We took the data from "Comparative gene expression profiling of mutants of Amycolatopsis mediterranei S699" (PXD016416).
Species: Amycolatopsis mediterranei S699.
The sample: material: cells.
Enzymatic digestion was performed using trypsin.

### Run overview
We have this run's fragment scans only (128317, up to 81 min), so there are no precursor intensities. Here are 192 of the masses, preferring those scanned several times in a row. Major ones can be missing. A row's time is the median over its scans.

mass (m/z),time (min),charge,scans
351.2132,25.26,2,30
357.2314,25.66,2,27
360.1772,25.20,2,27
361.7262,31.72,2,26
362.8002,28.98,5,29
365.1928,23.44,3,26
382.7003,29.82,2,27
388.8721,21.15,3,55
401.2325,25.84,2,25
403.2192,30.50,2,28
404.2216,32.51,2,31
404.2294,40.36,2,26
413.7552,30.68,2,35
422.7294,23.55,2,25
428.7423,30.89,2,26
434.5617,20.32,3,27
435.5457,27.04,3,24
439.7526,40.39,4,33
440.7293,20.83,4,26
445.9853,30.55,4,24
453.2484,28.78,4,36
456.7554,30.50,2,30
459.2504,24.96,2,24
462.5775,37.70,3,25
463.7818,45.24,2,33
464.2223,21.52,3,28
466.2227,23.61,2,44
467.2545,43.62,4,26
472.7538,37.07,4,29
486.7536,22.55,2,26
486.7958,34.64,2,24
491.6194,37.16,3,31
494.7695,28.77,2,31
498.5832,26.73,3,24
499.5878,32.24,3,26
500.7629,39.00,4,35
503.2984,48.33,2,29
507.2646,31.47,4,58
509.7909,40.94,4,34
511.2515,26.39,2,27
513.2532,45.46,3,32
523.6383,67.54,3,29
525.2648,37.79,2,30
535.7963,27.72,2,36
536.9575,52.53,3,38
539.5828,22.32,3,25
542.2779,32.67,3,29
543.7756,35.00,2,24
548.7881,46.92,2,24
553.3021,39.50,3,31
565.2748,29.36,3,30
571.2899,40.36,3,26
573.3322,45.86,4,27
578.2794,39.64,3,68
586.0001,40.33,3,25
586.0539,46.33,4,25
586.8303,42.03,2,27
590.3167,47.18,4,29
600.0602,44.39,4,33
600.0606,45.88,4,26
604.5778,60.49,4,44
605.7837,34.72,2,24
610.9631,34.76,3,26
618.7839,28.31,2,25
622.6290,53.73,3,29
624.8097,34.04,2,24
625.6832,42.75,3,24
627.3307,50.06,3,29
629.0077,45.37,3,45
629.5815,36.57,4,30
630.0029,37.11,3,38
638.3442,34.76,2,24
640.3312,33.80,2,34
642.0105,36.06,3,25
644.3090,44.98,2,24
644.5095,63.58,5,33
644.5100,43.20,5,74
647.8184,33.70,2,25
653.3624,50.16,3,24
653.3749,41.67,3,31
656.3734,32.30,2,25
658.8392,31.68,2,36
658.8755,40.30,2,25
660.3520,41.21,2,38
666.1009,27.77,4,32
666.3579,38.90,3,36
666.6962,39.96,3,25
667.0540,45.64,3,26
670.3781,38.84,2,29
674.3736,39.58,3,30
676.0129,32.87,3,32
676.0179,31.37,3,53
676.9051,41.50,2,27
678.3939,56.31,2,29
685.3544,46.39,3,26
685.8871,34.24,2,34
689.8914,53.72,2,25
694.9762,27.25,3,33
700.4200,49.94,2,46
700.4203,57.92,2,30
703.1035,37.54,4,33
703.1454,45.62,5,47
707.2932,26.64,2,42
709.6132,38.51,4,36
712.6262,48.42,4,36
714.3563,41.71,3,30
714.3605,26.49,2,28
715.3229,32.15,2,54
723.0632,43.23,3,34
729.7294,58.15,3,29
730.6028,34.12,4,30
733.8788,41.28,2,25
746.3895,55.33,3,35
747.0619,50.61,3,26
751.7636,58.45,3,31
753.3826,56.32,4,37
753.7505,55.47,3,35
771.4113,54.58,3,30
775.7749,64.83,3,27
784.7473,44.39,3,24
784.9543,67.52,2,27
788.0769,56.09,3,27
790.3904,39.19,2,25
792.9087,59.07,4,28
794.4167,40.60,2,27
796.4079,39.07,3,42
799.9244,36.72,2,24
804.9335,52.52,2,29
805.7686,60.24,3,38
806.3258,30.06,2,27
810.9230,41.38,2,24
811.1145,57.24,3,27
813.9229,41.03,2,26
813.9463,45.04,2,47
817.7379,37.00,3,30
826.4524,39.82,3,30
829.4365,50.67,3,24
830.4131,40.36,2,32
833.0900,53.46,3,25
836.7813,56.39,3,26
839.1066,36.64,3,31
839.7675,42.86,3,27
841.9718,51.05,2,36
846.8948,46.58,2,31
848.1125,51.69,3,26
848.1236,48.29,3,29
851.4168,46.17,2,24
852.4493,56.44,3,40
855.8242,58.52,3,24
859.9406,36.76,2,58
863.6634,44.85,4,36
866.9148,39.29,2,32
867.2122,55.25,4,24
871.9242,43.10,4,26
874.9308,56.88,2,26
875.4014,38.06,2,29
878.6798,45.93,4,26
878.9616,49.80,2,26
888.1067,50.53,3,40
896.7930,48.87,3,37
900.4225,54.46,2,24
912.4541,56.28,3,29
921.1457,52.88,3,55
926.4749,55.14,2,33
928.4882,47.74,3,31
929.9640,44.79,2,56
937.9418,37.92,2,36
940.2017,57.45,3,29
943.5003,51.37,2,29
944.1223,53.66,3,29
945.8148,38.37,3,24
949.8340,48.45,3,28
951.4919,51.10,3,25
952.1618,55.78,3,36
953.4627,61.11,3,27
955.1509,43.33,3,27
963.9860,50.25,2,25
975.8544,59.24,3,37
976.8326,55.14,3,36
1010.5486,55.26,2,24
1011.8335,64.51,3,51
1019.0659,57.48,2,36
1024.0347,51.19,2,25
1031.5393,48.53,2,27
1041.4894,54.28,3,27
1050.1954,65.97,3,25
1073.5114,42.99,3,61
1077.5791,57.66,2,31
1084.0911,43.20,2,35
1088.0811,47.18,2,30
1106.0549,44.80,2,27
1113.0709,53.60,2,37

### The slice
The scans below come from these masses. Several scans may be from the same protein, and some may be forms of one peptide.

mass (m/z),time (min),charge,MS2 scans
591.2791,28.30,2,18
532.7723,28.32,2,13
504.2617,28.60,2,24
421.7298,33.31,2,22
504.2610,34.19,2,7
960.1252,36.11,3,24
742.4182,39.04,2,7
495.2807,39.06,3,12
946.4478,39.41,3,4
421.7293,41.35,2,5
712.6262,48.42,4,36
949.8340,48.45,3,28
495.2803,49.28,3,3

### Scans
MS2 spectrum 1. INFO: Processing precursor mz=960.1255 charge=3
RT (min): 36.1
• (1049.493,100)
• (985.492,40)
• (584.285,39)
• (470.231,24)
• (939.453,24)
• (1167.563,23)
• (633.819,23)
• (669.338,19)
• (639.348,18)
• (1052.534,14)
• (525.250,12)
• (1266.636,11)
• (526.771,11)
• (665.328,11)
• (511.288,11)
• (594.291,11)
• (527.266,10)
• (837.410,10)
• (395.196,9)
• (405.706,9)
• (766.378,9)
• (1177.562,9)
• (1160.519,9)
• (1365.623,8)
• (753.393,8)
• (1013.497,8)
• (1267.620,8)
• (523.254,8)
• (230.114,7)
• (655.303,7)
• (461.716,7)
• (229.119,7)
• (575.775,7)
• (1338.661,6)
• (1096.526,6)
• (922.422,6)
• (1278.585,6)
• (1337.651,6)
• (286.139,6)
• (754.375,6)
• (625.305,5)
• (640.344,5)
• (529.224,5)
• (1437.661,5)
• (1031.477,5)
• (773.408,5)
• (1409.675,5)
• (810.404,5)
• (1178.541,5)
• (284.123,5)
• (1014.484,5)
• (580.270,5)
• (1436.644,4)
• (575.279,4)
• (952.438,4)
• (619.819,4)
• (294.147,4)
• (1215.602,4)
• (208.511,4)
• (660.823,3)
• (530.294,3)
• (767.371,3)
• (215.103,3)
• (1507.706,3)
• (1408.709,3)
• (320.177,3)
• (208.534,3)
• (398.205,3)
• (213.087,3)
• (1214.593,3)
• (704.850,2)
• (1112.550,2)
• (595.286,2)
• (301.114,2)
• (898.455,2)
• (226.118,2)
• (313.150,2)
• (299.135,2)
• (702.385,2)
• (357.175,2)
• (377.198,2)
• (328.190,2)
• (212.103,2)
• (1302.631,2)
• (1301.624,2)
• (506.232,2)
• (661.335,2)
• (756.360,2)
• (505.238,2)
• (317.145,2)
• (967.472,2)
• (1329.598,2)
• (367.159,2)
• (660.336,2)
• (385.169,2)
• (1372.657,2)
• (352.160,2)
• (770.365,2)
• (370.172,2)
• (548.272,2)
Identified fragments: 212.10 internal-AAS-H2O; 230.11 internal-AAS; 284.12 internal-PDA; 286.14 internal-DVA; 294.15 y2; 299.14 internal-STQ-H2O; 301.11 internal-NGE; 317.15 internal-STQ; 357.18 internal-DVAA; 385.17 internal-PDAT; 395.20 y3; 505.24 y4-H2O; 506.23 y4-NH3; 523.25 y4; 525.25 y10++; 530.29 y5-CH4SO; 580.27 y11-H2O++; 594.29 y5; 665.33 y6; 766.38 y7; 837.41 y8; 952.44 y9; 985.49 y10-CH4SO; 1031.48 y10-H2O; 1049.49 y10; 1160.52 y11-NH3; 1177.56 y11; 1214.59 y12-CH4SO; 1278.59 y12; 1301.62 y26-NH3++; 1365.62 y13; 1507.71 y15
Candidate: (cam)-AMATALQNGEIDVAASTQPDATAAQTM(ox)K (prob. 0.25); AMATALQNGEID(cam)VAASTQPDATAAQTM(ox)K (prob. 0.20); AMATALQNGE(cam)IDVAASTQPDATAAQTM(ox)K (prob. 0.20); AM(cam)ATALQNGEIDVAASTQPDATAAQTM(ox)K (prob. 0.10); another sequence or form (prob. 0.25)
Source protein: Dipeptide/oligopeptide ABC transporter periplasmic protein (RAM_41245, A0A9R0P5V1), if the peptide is right

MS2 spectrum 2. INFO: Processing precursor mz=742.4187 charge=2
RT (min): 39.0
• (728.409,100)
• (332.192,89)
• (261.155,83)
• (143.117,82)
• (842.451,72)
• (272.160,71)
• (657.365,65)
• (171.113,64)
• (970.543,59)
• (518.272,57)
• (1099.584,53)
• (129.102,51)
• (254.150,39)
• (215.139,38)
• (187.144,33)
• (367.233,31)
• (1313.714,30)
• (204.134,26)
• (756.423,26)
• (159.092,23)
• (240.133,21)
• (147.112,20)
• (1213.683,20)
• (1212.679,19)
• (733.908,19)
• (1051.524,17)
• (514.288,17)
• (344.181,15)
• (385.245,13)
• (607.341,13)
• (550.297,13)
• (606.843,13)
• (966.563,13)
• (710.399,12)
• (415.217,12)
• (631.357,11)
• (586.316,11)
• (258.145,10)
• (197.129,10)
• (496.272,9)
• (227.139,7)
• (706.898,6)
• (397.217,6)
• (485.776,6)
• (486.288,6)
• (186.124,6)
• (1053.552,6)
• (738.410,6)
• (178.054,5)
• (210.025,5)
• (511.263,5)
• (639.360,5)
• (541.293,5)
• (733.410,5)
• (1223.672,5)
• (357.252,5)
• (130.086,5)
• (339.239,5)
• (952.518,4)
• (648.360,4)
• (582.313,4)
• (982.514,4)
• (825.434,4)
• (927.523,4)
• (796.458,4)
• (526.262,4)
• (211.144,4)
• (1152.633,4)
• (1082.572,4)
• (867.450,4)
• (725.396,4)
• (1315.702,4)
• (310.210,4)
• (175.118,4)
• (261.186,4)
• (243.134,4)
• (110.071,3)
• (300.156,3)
Identified fragments: 129.10 y1-H2O; 130.09 y1-NH3; 143.12 a2; 147.11 y1; 159.09 imm. W; 171.11 b2; 186.12 y2-H2O; 187.14 internal-TL-CO; 197.13 internal-TL-H2O; 204.13 y2; 211.14 internal-PL; 215.14 internal-TL; 240.13 internal-EK-H2O; 243.13 internal-LE; 254.15 b3-H2O; 258.15 internal-EK; 261.16 y3; 272.16 b3; 332.19 y4; 344.18 internal-TLE; 357.25 a4; 367.23 b4-H2O; 385.25 b4; 485.78 y9++; 486.29 a5; 496.27 b5-H2O; 511.26 internal-NPLW; 514.29 b5; 518.27 y5; 541.29 y10-H2O++; 550.30 y10++; 606.84 y11++; 607.34 y11++ 13C; 631.36 y6; 648.36 y12-H2O++; 657.37 y12++; 706.90 y13++; 728.41 y7; 733.41 p-H2O++; 733.91 p-NH3++; 738.41 b7-H2O; 756.42 b7; 825.43 y8-NH3; 842.45 y8; 966.56 b9; 970.54 y9; 1082.57 y10-NH3; 1099.58 y10; 1152.63 b10; 1212.68 y11; 1213.68 y11 13C; 1223.67 b11; 1313.71 y12
Candidate: AVTLEKNPLWAGGK (prob. 0.99)
Source protein: Dipeptide/oligopeptide ABC transporter periplasmic protein (RAM_41245, A0A9R0P5V1)

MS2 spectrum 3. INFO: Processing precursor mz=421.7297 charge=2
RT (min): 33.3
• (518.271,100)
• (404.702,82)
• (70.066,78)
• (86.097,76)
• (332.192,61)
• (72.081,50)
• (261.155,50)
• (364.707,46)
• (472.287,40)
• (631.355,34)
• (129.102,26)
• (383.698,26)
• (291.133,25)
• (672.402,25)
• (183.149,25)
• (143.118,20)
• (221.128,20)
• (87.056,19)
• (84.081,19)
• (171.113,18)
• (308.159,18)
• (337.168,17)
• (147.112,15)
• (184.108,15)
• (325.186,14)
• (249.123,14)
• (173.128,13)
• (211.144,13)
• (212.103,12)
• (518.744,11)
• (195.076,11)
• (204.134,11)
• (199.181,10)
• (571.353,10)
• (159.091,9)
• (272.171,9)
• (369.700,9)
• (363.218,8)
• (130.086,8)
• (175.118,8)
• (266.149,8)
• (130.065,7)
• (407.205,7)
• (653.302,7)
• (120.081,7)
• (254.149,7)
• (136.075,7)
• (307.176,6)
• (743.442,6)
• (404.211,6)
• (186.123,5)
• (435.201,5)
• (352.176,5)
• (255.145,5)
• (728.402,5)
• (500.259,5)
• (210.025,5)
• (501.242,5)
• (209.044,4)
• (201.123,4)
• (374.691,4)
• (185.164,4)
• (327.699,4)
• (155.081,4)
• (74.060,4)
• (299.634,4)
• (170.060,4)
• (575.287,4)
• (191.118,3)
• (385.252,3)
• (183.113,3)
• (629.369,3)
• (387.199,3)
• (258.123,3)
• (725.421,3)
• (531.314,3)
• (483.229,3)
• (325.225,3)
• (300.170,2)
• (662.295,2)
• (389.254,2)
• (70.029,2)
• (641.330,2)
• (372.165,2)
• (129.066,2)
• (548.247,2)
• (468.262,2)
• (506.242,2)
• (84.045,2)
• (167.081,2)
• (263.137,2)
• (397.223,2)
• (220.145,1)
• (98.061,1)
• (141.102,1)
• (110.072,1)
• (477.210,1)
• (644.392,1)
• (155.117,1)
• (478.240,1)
Compared with scan 2, the neutral mass is about 641.38 Da lighter. Recurring here: scan 2's y1, y2, y3, y4, y5, y6 and y7. Shifted by that mass: scan 2's b9 to 325.19 (b3 here).
Identified fragments: 70.07 imm. P; 84.08 imm. K-NH3; 86.10 imm. L/I; 87.06 a1; 129.07 internal-AG; 129.10 y1-H2O; 130.09 y1-NH3; 147.11 y1; 159.09 imm. W; 183.15 internal-PL-CO; 184.11 a2; 186.12 y2-H2O; 195.08 b2-NH3; 204.13 y2; 211.14 internal-PL; 212.10 b2; 258.12 internal-WA; 261.16 y3; 300.17 internal-LW; 307.18 b3-H2O; 308.16 b3-NH3; 325.19 b3; 332.19 y4; 364.71 y7++; 372.17 internal-WAGG; 397.22 internal-PLW; 468.26 internal-PLWA; 501.24 y5-NH3; 518.27 y5; 631.36 y6; 728.40 y7
Candidate: NPLWAGGK (prob. 0.99)
Source protein: Dipeptide/oligopeptide ABC transporter periplasmic protein (RAM_41245, A0A9R0P5V1)
Probably mixed in: VATVSLPR, 2+, precursor 421.76. Ions: 171.11 b2; 175.12 y1; 272.17 y2; 385.25 y3; 472.29 y4; 571.35 y5; 672.40 y6; 743.44 y7

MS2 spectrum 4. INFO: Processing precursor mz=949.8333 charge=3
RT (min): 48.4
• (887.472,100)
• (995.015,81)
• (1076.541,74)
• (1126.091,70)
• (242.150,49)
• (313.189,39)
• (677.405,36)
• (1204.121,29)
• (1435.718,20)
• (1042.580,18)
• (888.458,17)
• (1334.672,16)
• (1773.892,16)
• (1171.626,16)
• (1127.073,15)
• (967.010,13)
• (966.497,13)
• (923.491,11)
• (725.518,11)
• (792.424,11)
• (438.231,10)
Identified fragments: 242.15 b3; 313.19 b4; 677.41 y5; 792.42 y6; 887.47 y14++; 966.50 y16++; 995.02 y17++; 1042.58 y8; 1076.54 y18++; 1126.09 y19++; 1171.63 b13; 1204.12 y21++; 1334.67 y10; 1435.72 y11
Candidate: GLAAQGVVYGSAPQLTYEHLDLNFKR (prob. 0.99)
Source protein: Dipeptide/oligopeptide ABC transporter periplasmic protein (RAM_41245, A0A9R0P5V1)

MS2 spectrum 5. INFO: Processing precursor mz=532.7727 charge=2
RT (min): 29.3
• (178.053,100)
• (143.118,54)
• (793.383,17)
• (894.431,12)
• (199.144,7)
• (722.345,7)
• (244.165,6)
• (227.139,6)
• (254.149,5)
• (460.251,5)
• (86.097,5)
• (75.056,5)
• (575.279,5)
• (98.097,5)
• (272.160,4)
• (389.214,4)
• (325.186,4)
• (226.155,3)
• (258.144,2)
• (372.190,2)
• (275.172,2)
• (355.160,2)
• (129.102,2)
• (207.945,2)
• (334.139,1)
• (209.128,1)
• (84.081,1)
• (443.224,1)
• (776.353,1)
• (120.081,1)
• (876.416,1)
Identified fragments: 84.08 imm. K-NH3; 86.10 imm. L/I; 120.08 imm. F; 129.10 y1-H2O; 143.12 a1; 244.17 a2; 254.15 b2-H2O; 258.14 y2-NH3; 272.16 b2; 275.17 y2; 325.19 b3-H2O; 334.14 internal-AFD; 372.19 y3-NH3; 389.21 y3; 443.22 y4-NH3; 460.25 y4; 575.28 y5; 722.35 y6; 776.35 y7-NH3; 793.38 y7; 876.42 y8-H2O; 894.43 y8
Candidate: (cam)-ITAFDANQK (prob. 0.85); another sequence or form (prob. 0.15)
Source protein: Dipeptide/oligopeptide ABC transporter periplasmic protein (RAM_41245, A0A9R0P5V1)

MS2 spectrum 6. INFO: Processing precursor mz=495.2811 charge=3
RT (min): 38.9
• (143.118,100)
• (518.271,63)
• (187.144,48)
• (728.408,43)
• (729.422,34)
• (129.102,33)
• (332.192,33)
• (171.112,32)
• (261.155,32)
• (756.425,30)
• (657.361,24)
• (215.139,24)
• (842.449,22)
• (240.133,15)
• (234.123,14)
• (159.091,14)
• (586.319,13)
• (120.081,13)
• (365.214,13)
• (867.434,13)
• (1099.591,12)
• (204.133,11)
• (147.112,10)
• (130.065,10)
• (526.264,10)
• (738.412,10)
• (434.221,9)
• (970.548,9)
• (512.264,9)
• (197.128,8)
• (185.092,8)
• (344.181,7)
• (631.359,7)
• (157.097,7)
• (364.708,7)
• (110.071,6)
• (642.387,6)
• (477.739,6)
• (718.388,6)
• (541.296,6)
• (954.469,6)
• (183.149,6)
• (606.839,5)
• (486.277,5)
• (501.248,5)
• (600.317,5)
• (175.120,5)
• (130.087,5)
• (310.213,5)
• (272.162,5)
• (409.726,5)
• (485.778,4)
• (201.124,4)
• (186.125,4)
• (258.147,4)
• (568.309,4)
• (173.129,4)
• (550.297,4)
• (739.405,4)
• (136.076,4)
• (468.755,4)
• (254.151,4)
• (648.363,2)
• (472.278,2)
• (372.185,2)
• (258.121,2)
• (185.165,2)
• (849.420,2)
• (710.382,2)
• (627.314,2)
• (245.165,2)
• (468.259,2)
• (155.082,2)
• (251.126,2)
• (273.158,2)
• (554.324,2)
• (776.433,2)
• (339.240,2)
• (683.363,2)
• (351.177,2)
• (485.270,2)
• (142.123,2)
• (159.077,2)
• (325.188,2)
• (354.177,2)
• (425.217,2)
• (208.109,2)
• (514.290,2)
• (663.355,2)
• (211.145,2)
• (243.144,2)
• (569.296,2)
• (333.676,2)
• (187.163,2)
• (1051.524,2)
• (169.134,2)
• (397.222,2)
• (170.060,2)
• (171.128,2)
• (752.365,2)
Same neutral mass as scan 2, at another charge and at about the same time. Recurring here: scan 2's y7, y8, y9, y9++, y10, y10++, y11++ and y12++.
Identified fragments: 129.10 y1-H2O; 130.09 y1-NH3; 143.12 a2; 147.11 y1; 159.09 imm. W; 171.11 b2; 173.13 internal-VT-CO; 183.15 internal-PL-CO; 186.13 y2-H2O; 187.14 internal-TL-CO; 197.13 internal-TL-H2O; 201.12 internal-VT; 204.13 y2; 211.15 internal-PL; 215.14 internal-TL; 240.13 internal-EK-H2O; 243.14 y3-H2O; 251.13 y5-NH3++; 254.15 b3-H2O; 258.12 internal-WA; 258.15 internal-EK; 261.16 y3; 272.16 b3; 325.19 internal-NPL; 332.19 y4; 344.18 internal-TLE; 354.18 internal-EKN-H2O; 364.71 y7++; 372.19 internal-EKN; 397.22 internal-PLW; 468.26 internal-PLWA; 472.28 internal-TLEK; 485.27 internal-LEKN; 485.78 y9++; 486.28 y9++ 13C; 501.25 y5-NH3; 514.29 b5; 518.27 y5; 541.30 y10-H2O++; 550.30 y10++; 568.31 b10-NH3++; 606.84 y11++; 631.36 y6; 642.39 b6; 648.36 y12-H2O++; 657.36 y12++; 728.41 y7; 738.41 b7-H2O; 739.41 b7-NH3; 756.43 b7; 842.45 y8; 970.55 y9; 1099.59 y10
Candidate: AVTLEKNPLWAGGK (prob. 0.99)
Source protein: Dipeptide/oligopeptide ABC transporter periplasmic protein (RAM_41245, A0A9R0P5V1)

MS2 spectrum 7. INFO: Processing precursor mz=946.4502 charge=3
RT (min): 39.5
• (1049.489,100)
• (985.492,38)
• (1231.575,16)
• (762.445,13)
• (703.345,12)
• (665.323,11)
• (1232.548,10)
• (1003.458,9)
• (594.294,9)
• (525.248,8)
Identified fragments: 525.25 y10++; 594.29 y5; 665.32 y6; 703.35 b7; 985.49 y10-CH4SO; 1003.46 b10; 1049.49 y10; 1231.58 b12
Candidate: AM(ox)ATALQNGEIDVAASTQPDATAAQTM(ox)K (prob. 0.60); another sequence or form (prob. 0.40)
Source protein: Dipeptide/oligopeptide ABC transporter periplasmic protein (RAM_41245, A0A9R0P5V1), if the peptide is right

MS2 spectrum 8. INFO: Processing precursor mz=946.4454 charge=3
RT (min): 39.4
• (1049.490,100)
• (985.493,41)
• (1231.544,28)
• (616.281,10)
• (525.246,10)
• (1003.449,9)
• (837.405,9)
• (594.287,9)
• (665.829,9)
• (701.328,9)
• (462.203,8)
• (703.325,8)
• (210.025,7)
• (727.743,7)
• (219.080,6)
Identified fragments: 219.08 b2; 462.20 b5; 525.25 y10++; 594.29 y5; 837.41 y8; 985.49 y10-CH4SO; 1003.45 b10; 1049.49 y10; 1231.54 b12
Candidate: AM(ox)ATALQNGEIDVAASTQPDATAAQTM(ox)K (prob. 0.90)
Source protein: Dipeptide/oligopeptide ABC transporter periplasmic protein (RAM_41245, A0A9R0P5V1)

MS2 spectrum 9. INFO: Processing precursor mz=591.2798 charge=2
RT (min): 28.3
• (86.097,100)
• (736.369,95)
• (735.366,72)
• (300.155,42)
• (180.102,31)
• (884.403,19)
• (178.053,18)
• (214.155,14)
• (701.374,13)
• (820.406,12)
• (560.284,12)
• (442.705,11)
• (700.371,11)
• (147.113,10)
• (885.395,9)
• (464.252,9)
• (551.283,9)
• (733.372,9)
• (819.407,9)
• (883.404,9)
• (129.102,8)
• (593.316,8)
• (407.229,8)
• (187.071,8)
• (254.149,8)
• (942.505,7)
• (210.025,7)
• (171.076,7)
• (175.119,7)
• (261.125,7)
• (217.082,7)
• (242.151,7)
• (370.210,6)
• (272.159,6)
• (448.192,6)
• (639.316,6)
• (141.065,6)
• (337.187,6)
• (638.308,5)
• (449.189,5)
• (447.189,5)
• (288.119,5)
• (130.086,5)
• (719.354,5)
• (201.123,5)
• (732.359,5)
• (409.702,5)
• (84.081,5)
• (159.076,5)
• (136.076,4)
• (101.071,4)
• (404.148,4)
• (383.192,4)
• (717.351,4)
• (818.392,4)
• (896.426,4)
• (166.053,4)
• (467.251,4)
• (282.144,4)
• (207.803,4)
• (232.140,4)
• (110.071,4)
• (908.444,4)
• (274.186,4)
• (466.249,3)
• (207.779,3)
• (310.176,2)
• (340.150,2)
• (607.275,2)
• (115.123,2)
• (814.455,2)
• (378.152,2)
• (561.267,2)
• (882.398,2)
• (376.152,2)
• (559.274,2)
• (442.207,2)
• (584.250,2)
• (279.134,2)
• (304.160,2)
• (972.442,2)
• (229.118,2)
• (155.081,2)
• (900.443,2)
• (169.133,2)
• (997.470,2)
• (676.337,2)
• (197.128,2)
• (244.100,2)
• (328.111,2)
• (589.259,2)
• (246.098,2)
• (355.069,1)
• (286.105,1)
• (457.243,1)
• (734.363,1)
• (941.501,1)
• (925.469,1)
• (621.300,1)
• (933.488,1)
Identified fragments: 84.08 imm. K-NH3; 86.10 imm. L/I; 129.10 y1-H2O; 130.09 y1-NH3; 136.08 imm. Y; 147.11 y1; 159.08 a2; 187.07 b2; 272.16 a3; 282.14 b3-H2O; 300.16 b3; 310.18 y2; 376.15 internal-DIM(ox); 383.19 b4-CH4SO; 407.23 y3; 447.19 b4; 464.25 y4; 551.28 y5; 589.26 internal-PSSGPY; 638.31 y6; 717.35 y7-H2O; 735.37 y7; 882.40 y8
Candidate: ADIM(ox)PSSGPYK (prob. 0.99)
Source protein: Dipeptide/oligopeptide ABC transporter periplasmic protein (RAM_41245, A0A9R0P5V1)

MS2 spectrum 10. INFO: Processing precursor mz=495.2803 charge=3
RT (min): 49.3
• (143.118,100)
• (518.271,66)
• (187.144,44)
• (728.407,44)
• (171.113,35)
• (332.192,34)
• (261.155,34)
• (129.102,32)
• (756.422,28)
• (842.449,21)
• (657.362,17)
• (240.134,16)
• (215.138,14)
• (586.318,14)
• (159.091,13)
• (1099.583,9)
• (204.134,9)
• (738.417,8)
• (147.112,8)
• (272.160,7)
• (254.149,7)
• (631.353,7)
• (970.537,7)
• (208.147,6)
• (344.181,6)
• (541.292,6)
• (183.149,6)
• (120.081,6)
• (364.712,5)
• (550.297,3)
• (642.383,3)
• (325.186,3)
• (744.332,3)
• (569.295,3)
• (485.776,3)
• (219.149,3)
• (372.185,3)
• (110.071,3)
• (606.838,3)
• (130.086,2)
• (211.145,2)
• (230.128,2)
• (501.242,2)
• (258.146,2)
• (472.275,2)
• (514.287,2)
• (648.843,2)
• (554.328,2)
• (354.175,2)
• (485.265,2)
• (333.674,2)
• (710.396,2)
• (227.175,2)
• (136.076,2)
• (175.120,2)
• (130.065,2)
Same precursor as scan 6, but 10 min later. Shared peaks include scan 6's y7, y8, y9, y9++, y10, y10++, y11++ and y12++.
Identified fragments: 129.10 y1-H2O; 130.09 y1-NH3; 143.12 a2; 147.11 y1; 159.09 imm. W; 171.11 b2; 183.15 internal-PL-CO; 187.14 internal-TL-CO; 204.13 y2; 211.15 internal-PL; 215.14 internal-TL; 240.13 internal-EK-H2O; 254.15 b3-H2O; 258.15 internal-EK; 261.16 y3; 272.16 b3; 325.19 internal-NPL; 332.19 y4; 344.18 internal-TLE; 354.18 internal-EKN-H2O; 372.19 internal-EKN; 472.28 internal-TLEK; 485.78 y9++; 501.24 y5-NH3; 514.29 b5; 518.27 y5; 541.29 y10-H2O++; 550.30 y10++; 606.84 y11++; 631.35 y6; 642.38 b6; 648.84 y12-NH3++; 657.36 y12++; 728.41 y7; 738.42 b7-H2O; 756.42 b7; 842.45 y8; 970.54 y9; 1099.58 y10
Candidate: AVTLEKNPLWAGGK (prob. 0.99)
Source protein: Dipeptide/oligopeptide ABC transporter periplasmic protein (RAM_41245, A0A9R0P5V1)

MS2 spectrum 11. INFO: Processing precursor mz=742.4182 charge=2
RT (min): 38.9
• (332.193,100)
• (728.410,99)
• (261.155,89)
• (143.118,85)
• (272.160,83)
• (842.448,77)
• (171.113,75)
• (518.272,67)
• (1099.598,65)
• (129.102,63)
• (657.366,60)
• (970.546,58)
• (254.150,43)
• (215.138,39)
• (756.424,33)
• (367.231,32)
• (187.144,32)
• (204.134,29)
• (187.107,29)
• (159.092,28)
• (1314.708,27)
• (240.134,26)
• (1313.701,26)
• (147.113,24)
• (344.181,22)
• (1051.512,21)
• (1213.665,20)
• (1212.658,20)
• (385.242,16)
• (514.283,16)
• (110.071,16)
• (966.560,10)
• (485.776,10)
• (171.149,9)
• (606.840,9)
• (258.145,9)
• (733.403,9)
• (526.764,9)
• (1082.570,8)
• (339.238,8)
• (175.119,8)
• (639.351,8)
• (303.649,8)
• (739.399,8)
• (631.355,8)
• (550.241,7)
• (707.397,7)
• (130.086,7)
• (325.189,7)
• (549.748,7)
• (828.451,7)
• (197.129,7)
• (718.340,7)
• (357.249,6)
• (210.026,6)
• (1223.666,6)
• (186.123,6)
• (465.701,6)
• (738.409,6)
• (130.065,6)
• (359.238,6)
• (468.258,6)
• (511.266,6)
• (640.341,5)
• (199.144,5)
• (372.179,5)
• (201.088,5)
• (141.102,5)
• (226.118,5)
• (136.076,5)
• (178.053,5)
The same neutral mass as scan 6, at another charge and at about the same time. Shared peaks include scan 6's y6, y7, y8, y9, y9++, y10, y11++ and y12++.
Identified fragments: 129.10 y1-H2O; 130.09 y1-NH3; 143.12 a2; 147.11 y1; 159.09 imm. W; 171.11 b2; 186.12 y2-H2O; 187.11 y2-NH3; 187.14 internal-TL-CO; 197.13 internal-TL-H2O; 204.13 y2; 215.14 internal-TL; 240.13 internal-EK-H2O; 254.15 b3-H2O; 258.15 internal-EK; 261.16 y3; 272.16 b3; 325.19 internal-NPL; 332.19 y4; 344.18 internal-TLE; 357.25 a4; 367.23 b4-H2O; 385.24 b4; 468.26 internal-PLWA; 485.78 y9++; 511.27 internal-NPLW; 514.28 b5; 518.27 y5; 606.84 y11++; 631.36 y6; 657.37 y12++; 728.41 y7; 733.40 p-H2O++; 738.41 b7-H2O; 739.40 b7-NH3; 756.42 b7; 842.45 y8; 966.56 b9; 970.55 y9; 1082.57 y10-NH3; 1099.60 y10; 1223.67 b11
Candidate: AVTLEKNPLWAGGK (prob. 0.99)
Source protein: Dipeptide/oligopeptide ABC transporter periplasmic protein (RAM_41245, A0A9R0P5V1)

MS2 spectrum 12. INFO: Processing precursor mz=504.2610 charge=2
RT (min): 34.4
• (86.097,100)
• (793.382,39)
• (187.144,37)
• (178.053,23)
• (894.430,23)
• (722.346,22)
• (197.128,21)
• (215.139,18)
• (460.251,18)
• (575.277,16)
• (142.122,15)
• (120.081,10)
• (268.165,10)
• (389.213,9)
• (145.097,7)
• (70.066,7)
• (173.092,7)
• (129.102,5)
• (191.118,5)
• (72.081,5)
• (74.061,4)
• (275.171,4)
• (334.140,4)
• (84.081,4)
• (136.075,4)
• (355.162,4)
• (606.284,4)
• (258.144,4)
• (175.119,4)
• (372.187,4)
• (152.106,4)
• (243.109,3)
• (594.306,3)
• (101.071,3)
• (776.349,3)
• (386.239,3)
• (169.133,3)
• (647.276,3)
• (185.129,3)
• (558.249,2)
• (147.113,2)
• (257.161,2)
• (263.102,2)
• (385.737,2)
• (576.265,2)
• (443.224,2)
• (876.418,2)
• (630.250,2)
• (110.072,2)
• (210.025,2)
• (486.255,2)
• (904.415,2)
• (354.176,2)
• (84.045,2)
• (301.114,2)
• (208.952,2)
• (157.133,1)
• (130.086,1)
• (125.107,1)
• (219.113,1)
Against scan 5, this peptide measures about 57.02 Da lighter. Recurring here: scan 5's y2, y3, y4, y5, y6, y7 and y8. Moved by the same mass: that scan's b2 to 215.14.
Identified fragments: 74.06 imm. T; 84.05 imm. Q-NH3; 84.08 imm. K-NH3; 86.10 imm. L/I; 101.07 imm. Q; 120.08 imm. F; 129.10 y1-H2O; 130.09 y1-NH3; 145.10 internal-TA-CO; 147.11 y1; 173.09 internal-TA; 187.14 a2; 191.12 internal-AF-CO; 197.13 b2-H2O; 215.14 b2; 219.11 internal-AF; 243.11 internal-NQ; 257.16 y2-H2O; 258.14 y2-NH3; 263.10 internal-FD; 268.17 b3-H2O; 275.17 y2; 301.11 internal-DAN; 334.14 internal-AFD; 372.19 y3-NH3; 389.21 y3; 443.22 y4-NH3; 460.25 y4; 558.25 y5-NH3; 575.28 y5; 722.35 y6; 776.35 y7-NH3; 793.38 y7; 876.42 y8-H2O; 894.43 y8
Candidate: ITAFDANQK (prob. 0.99)
Source protein: Dipeptide/oligopeptide ABC transporter periplasmic protein (RAM_41245, A0A9R0P5V1)

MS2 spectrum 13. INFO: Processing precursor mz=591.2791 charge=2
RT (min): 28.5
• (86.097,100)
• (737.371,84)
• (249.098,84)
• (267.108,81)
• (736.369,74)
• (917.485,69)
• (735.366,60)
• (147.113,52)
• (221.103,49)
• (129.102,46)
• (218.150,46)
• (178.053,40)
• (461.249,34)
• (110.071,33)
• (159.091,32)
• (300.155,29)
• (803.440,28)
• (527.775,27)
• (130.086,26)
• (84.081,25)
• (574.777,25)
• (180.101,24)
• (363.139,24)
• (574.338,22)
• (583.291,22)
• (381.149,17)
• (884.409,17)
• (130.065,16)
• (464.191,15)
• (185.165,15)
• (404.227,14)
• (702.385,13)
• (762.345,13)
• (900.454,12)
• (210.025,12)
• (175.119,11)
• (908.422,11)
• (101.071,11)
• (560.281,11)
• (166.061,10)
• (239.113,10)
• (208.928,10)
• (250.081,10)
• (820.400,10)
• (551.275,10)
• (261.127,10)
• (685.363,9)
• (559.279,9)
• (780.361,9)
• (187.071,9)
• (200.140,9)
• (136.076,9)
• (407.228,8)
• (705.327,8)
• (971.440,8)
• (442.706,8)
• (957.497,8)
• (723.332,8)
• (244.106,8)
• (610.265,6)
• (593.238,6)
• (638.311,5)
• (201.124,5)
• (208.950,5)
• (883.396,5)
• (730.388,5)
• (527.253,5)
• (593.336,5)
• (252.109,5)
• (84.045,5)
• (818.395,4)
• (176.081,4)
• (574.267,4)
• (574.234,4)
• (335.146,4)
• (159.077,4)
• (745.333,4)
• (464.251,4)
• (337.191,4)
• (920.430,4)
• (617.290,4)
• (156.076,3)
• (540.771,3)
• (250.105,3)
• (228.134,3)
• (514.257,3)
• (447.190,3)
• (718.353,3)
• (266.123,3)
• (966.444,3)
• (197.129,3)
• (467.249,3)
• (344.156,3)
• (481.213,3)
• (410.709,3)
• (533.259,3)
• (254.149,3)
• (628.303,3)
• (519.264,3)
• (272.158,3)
The same precursor as scan 9 and at about the same time. Shared peaks include that scan's b3, b4, y1, y3, y4, y5, y6 and y7.
Identified fragments: 84.08 imm. K-NH3; 86.10 imm. L/I; 129.10 y1-H2O; 130.09 y1-NH3; 136.08 imm. Y; 147.11 y1; 159.08 a2; 187.07 b2; 272.16 a3; 300.16 b3; 407.23 y3; 447.19 b4; 464.25 y4; 551.28 y5; 559.28 p-CH4SO++; 638.31 y6; 735.37 y7; 971.44 b10-CH4SO
Candidate: ADIM(ox)PSSGPYK (prob. 0.99)
Source protein: Dipeptide/oligopeptide ABC transporter periplasmic protein (RAM_41245, A0A9R0P5V1)

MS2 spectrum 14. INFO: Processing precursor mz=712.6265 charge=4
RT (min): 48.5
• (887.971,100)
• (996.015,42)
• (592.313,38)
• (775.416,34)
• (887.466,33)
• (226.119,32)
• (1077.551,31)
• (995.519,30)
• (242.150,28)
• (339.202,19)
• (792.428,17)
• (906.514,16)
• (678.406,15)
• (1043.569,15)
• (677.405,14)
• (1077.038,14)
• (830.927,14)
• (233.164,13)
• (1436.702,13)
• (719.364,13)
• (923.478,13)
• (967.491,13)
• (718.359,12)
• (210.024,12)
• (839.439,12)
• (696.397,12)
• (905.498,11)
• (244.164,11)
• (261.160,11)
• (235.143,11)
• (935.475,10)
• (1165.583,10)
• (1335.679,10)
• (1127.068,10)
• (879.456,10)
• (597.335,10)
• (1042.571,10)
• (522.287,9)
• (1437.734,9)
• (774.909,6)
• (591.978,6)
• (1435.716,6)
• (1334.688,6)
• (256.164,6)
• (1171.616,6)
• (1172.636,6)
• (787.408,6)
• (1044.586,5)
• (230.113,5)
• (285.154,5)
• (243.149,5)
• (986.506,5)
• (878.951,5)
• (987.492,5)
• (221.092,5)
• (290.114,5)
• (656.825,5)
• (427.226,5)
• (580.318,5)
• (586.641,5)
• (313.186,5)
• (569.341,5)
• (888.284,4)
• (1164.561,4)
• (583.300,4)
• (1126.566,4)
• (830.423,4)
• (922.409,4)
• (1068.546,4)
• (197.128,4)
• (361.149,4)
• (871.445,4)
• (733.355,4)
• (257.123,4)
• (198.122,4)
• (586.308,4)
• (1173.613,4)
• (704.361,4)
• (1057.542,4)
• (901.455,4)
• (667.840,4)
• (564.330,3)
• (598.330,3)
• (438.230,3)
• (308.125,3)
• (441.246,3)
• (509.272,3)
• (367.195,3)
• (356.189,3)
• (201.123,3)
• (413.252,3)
The same neutral mass as scan 4, in a different charge state and at about the same time. Shared peaks include scan 4's b4, b13, y5, y6, y8, y10, y11 and y14++.
Identified fragments: 242.15 b3; 256.16 internal-LAA; 257.12 internal-AQG; 285.15 internal-QGV; 290.11 internal-YGS-H2O; 308.13 internal-YGS; 313.19 b4; 339.20 y5++; 356.19 internal-AQGV; 413.25 a5; 441.25 b5; 564.33 y4; 569.34 a7; 580.32 b7-NH3; 586.31 y9++; 591.98 y14+++; 597.34 b7; 667.84 y10++; 677.41 y5; 678.41 b8-H2O; 696.40 b8; 718.36 y11++; 774.91 y12++; 775.42 y6-NH3; 792.43 y6; 830.42 y13-NH3++; 878.95 y14-NH3++; 879.46 y14-NH3++ 13C; 887.47 y14++; 986.51 b11-NH3; 1042.57 y8; 1057.54 b12-NH3; 1077.04 b21-H2O++; 1171.62 b13; 1334.69 y10; 1435.72 y11
Candidate: GLAAQGVVYGSAPQLTYEHLDLNFKR (prob. 0.99)
Source protein: Dipeptide/oligopeptide ABC transporter periplasmic protein (RAM_41245, A0A9R0P5V1)

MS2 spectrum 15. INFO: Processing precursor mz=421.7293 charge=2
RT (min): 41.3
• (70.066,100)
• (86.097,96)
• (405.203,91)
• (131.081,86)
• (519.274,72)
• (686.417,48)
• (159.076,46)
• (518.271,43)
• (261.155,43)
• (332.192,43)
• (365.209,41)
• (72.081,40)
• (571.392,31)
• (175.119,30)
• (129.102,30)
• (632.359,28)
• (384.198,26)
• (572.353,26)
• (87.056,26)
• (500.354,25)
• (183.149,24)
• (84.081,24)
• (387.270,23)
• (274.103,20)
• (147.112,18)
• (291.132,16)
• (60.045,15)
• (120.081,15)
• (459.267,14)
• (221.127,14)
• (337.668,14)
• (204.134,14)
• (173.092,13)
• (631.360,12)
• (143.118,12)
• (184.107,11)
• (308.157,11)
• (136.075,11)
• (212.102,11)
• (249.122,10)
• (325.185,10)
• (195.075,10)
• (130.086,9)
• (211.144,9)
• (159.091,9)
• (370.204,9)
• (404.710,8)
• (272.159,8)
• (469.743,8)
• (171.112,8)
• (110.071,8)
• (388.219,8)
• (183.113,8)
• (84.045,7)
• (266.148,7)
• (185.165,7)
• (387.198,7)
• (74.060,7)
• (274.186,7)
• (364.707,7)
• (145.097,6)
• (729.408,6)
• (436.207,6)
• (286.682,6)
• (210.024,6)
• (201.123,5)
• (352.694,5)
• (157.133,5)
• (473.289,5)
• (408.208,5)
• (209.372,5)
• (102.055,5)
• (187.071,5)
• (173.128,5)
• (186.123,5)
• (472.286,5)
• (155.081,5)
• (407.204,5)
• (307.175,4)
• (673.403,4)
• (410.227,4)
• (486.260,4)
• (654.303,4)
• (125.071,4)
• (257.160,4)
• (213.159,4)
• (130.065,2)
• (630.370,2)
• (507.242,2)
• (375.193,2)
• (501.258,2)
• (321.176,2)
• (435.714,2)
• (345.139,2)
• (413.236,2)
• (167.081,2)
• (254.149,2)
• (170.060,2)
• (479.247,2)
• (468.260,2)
The same precursor as scan 3, but 8 min later. Shared peaks include that scan's b3, y1, y2, y3, y4, y5, y6 and y7++.
Identified fragments: 70.07 imm. P; 84.08 imm. K-NH3; 86.10 imm. L/I; 87.06 a1; 129.10 y1-H2O; 130.09 y1-NH3; 147.11 y1; 159.09 imm. W; 184.11 a2; 186.12 y2-H2O; 195.08 b2-NH3; 204.13 y2; 212.10 b2; 261.16 y3; 307.18 b3-H2O; 308.16 b3-NH3; 325.19 b3; 332.19 y4; 364.71 y7++; 468.26 internal-PLWA; 518.27 y5; 631.36 y6
Candidate: NPLWAGGK (prob. 0.99)
Source protein: Dipeptide/oligopeptide ABC transporter periplasmic protein (RAM_41245, A0A9R0P5V1)

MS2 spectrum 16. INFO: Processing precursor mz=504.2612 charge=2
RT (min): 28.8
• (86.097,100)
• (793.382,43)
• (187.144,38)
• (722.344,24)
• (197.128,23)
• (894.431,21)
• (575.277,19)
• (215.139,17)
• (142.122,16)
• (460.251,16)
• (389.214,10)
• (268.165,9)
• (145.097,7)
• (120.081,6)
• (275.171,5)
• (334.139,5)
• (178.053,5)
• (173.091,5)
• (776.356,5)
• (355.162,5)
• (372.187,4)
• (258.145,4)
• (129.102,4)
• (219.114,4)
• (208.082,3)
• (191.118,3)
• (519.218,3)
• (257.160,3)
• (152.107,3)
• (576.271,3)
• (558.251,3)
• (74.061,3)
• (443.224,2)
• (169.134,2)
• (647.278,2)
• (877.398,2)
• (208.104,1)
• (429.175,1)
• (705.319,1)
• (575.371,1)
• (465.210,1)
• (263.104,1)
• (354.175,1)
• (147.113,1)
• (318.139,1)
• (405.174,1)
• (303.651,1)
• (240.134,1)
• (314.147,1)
The same precursor as scan 12, but 6 min earlier. Shared peaks include that scan's y1, y2, y3, y4, y5, y6, y7 and y8.
Identified fragments: 74.06 imm. T; 86.10 imm. L/I; 120.08 imm. F; 129.10 y1-H2O; 145.10 internal-TA-CO; 147.11 y1; 173.09 internal-TA; 187.14 a2; 191.12 internal-AF-CO; 197.13 b2-H2O; 215.14 b2; 219.11 internal-AF; 257.16 y2-H2O; 258.15 y2-NH3; 263.10 internal-FD; 268.17 b3-H2O; 275.17 y2; 314.15 internal-ANQ; 334.14 internal-AFD; 372.19 y3-NH3; 389.21 y3; 405.17 internal-AFDA; 429.18 internal-DANQ; 443.22 y4-NH3; 460.25 y4; 558.25 y5-NH3; 575.28 y5; 705.32 y6-NH3; 722.34 y6; 776.36 y7-NH3; 793.38 y7; 877.40 y8-NH3; 894.43 y8
Candidate: ITAFDANQK (prob. 0.99)
Source protein: Dipeptide/oligopeptide ABC transporter periplasmic protein (RAM_41245, A0A9R0P5V1)

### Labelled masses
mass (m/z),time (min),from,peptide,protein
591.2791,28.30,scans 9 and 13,ADIM(ox)PSSGPYK,Dipeptide/oligopeptide ABC transporter periplasmic protein (A0A9R0P5V1)
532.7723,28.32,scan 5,(cam)-ITAFDANQK,Dipeptide/oligopeptide ABC transporter periplasmic protein (A0A9R0P5V1)
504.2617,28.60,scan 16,ITAFDANQK,Dipeptide/oligopeptide ABC transporter periplasmic protein (A0A9R0P5V1)
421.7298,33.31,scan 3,NPLWAGGK,Dipeptide/oligopeptide ABC transporter periplasmic protein (A0A9R0P5V1)
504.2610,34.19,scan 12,ITAFDANQK,Dipeptide/oligopeptide ABC transporter periplasmic protein (A0A9R0P5V1)
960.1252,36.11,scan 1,(cam)-AMATALQNGEIDVAASTQPDATAAQTM(ox)K (only a guess),"Dipeptide/oligopeptide ABC transporter periplasmic protein (A0A9R0P5V1), if the peptide is right"
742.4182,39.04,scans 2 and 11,AVTLEKNPLWAGGK,Dipeptide/oligopeptide ABC transporter periplasmic protein (A0A9R0P5V1)
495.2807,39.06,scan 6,AVTLEKNPLWAGGK,Dipeptide/oligopeptide ABC transporter periplasmic protein (A0A9R0P5V1)
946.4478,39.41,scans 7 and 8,AM(ox)ATALQNGEIDVAASTQPDATAAQTM(ox)K,Dipeptide/oligopeptide ABC transporter periplasmic protein (A0A9R0P5V1)
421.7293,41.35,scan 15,NPLWAGGK,Dipeptide/oligopeptide ABC transporter periplasmic protein (A0A9R0P5V1)
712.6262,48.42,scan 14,GLAAQGVVYGSAPQLTYEHLDLNFKR,Dipeptide/oligopeptide ABC transporter periplasmic protein (A0A9R0P5V1)
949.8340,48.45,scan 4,GLAAQGVVYGSAPQLTYEHLDLNFKR,Dipeptide/oligopeptide ABC transporter periplasmic protein (A0A9R0P5V1)
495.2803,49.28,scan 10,AVTLEKNPLWAGGK,Dipeptide/oligopeptide ABC transporter periplasmic protein (A0A9R0P5V1)

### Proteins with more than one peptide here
- Scans 2, 3, 4, 5, 6, 8, 9, 10, 11, 12, 13, 14, 15 and 16: 6 peptides of Dipeptide/oligopeptide ABC transporter periplasmic protein (RAM_41245, A0A9R0P5V1). These scans cover residues 248-281 and 297-350 of its 594 residues. Scans 1 and 7 may belong here too.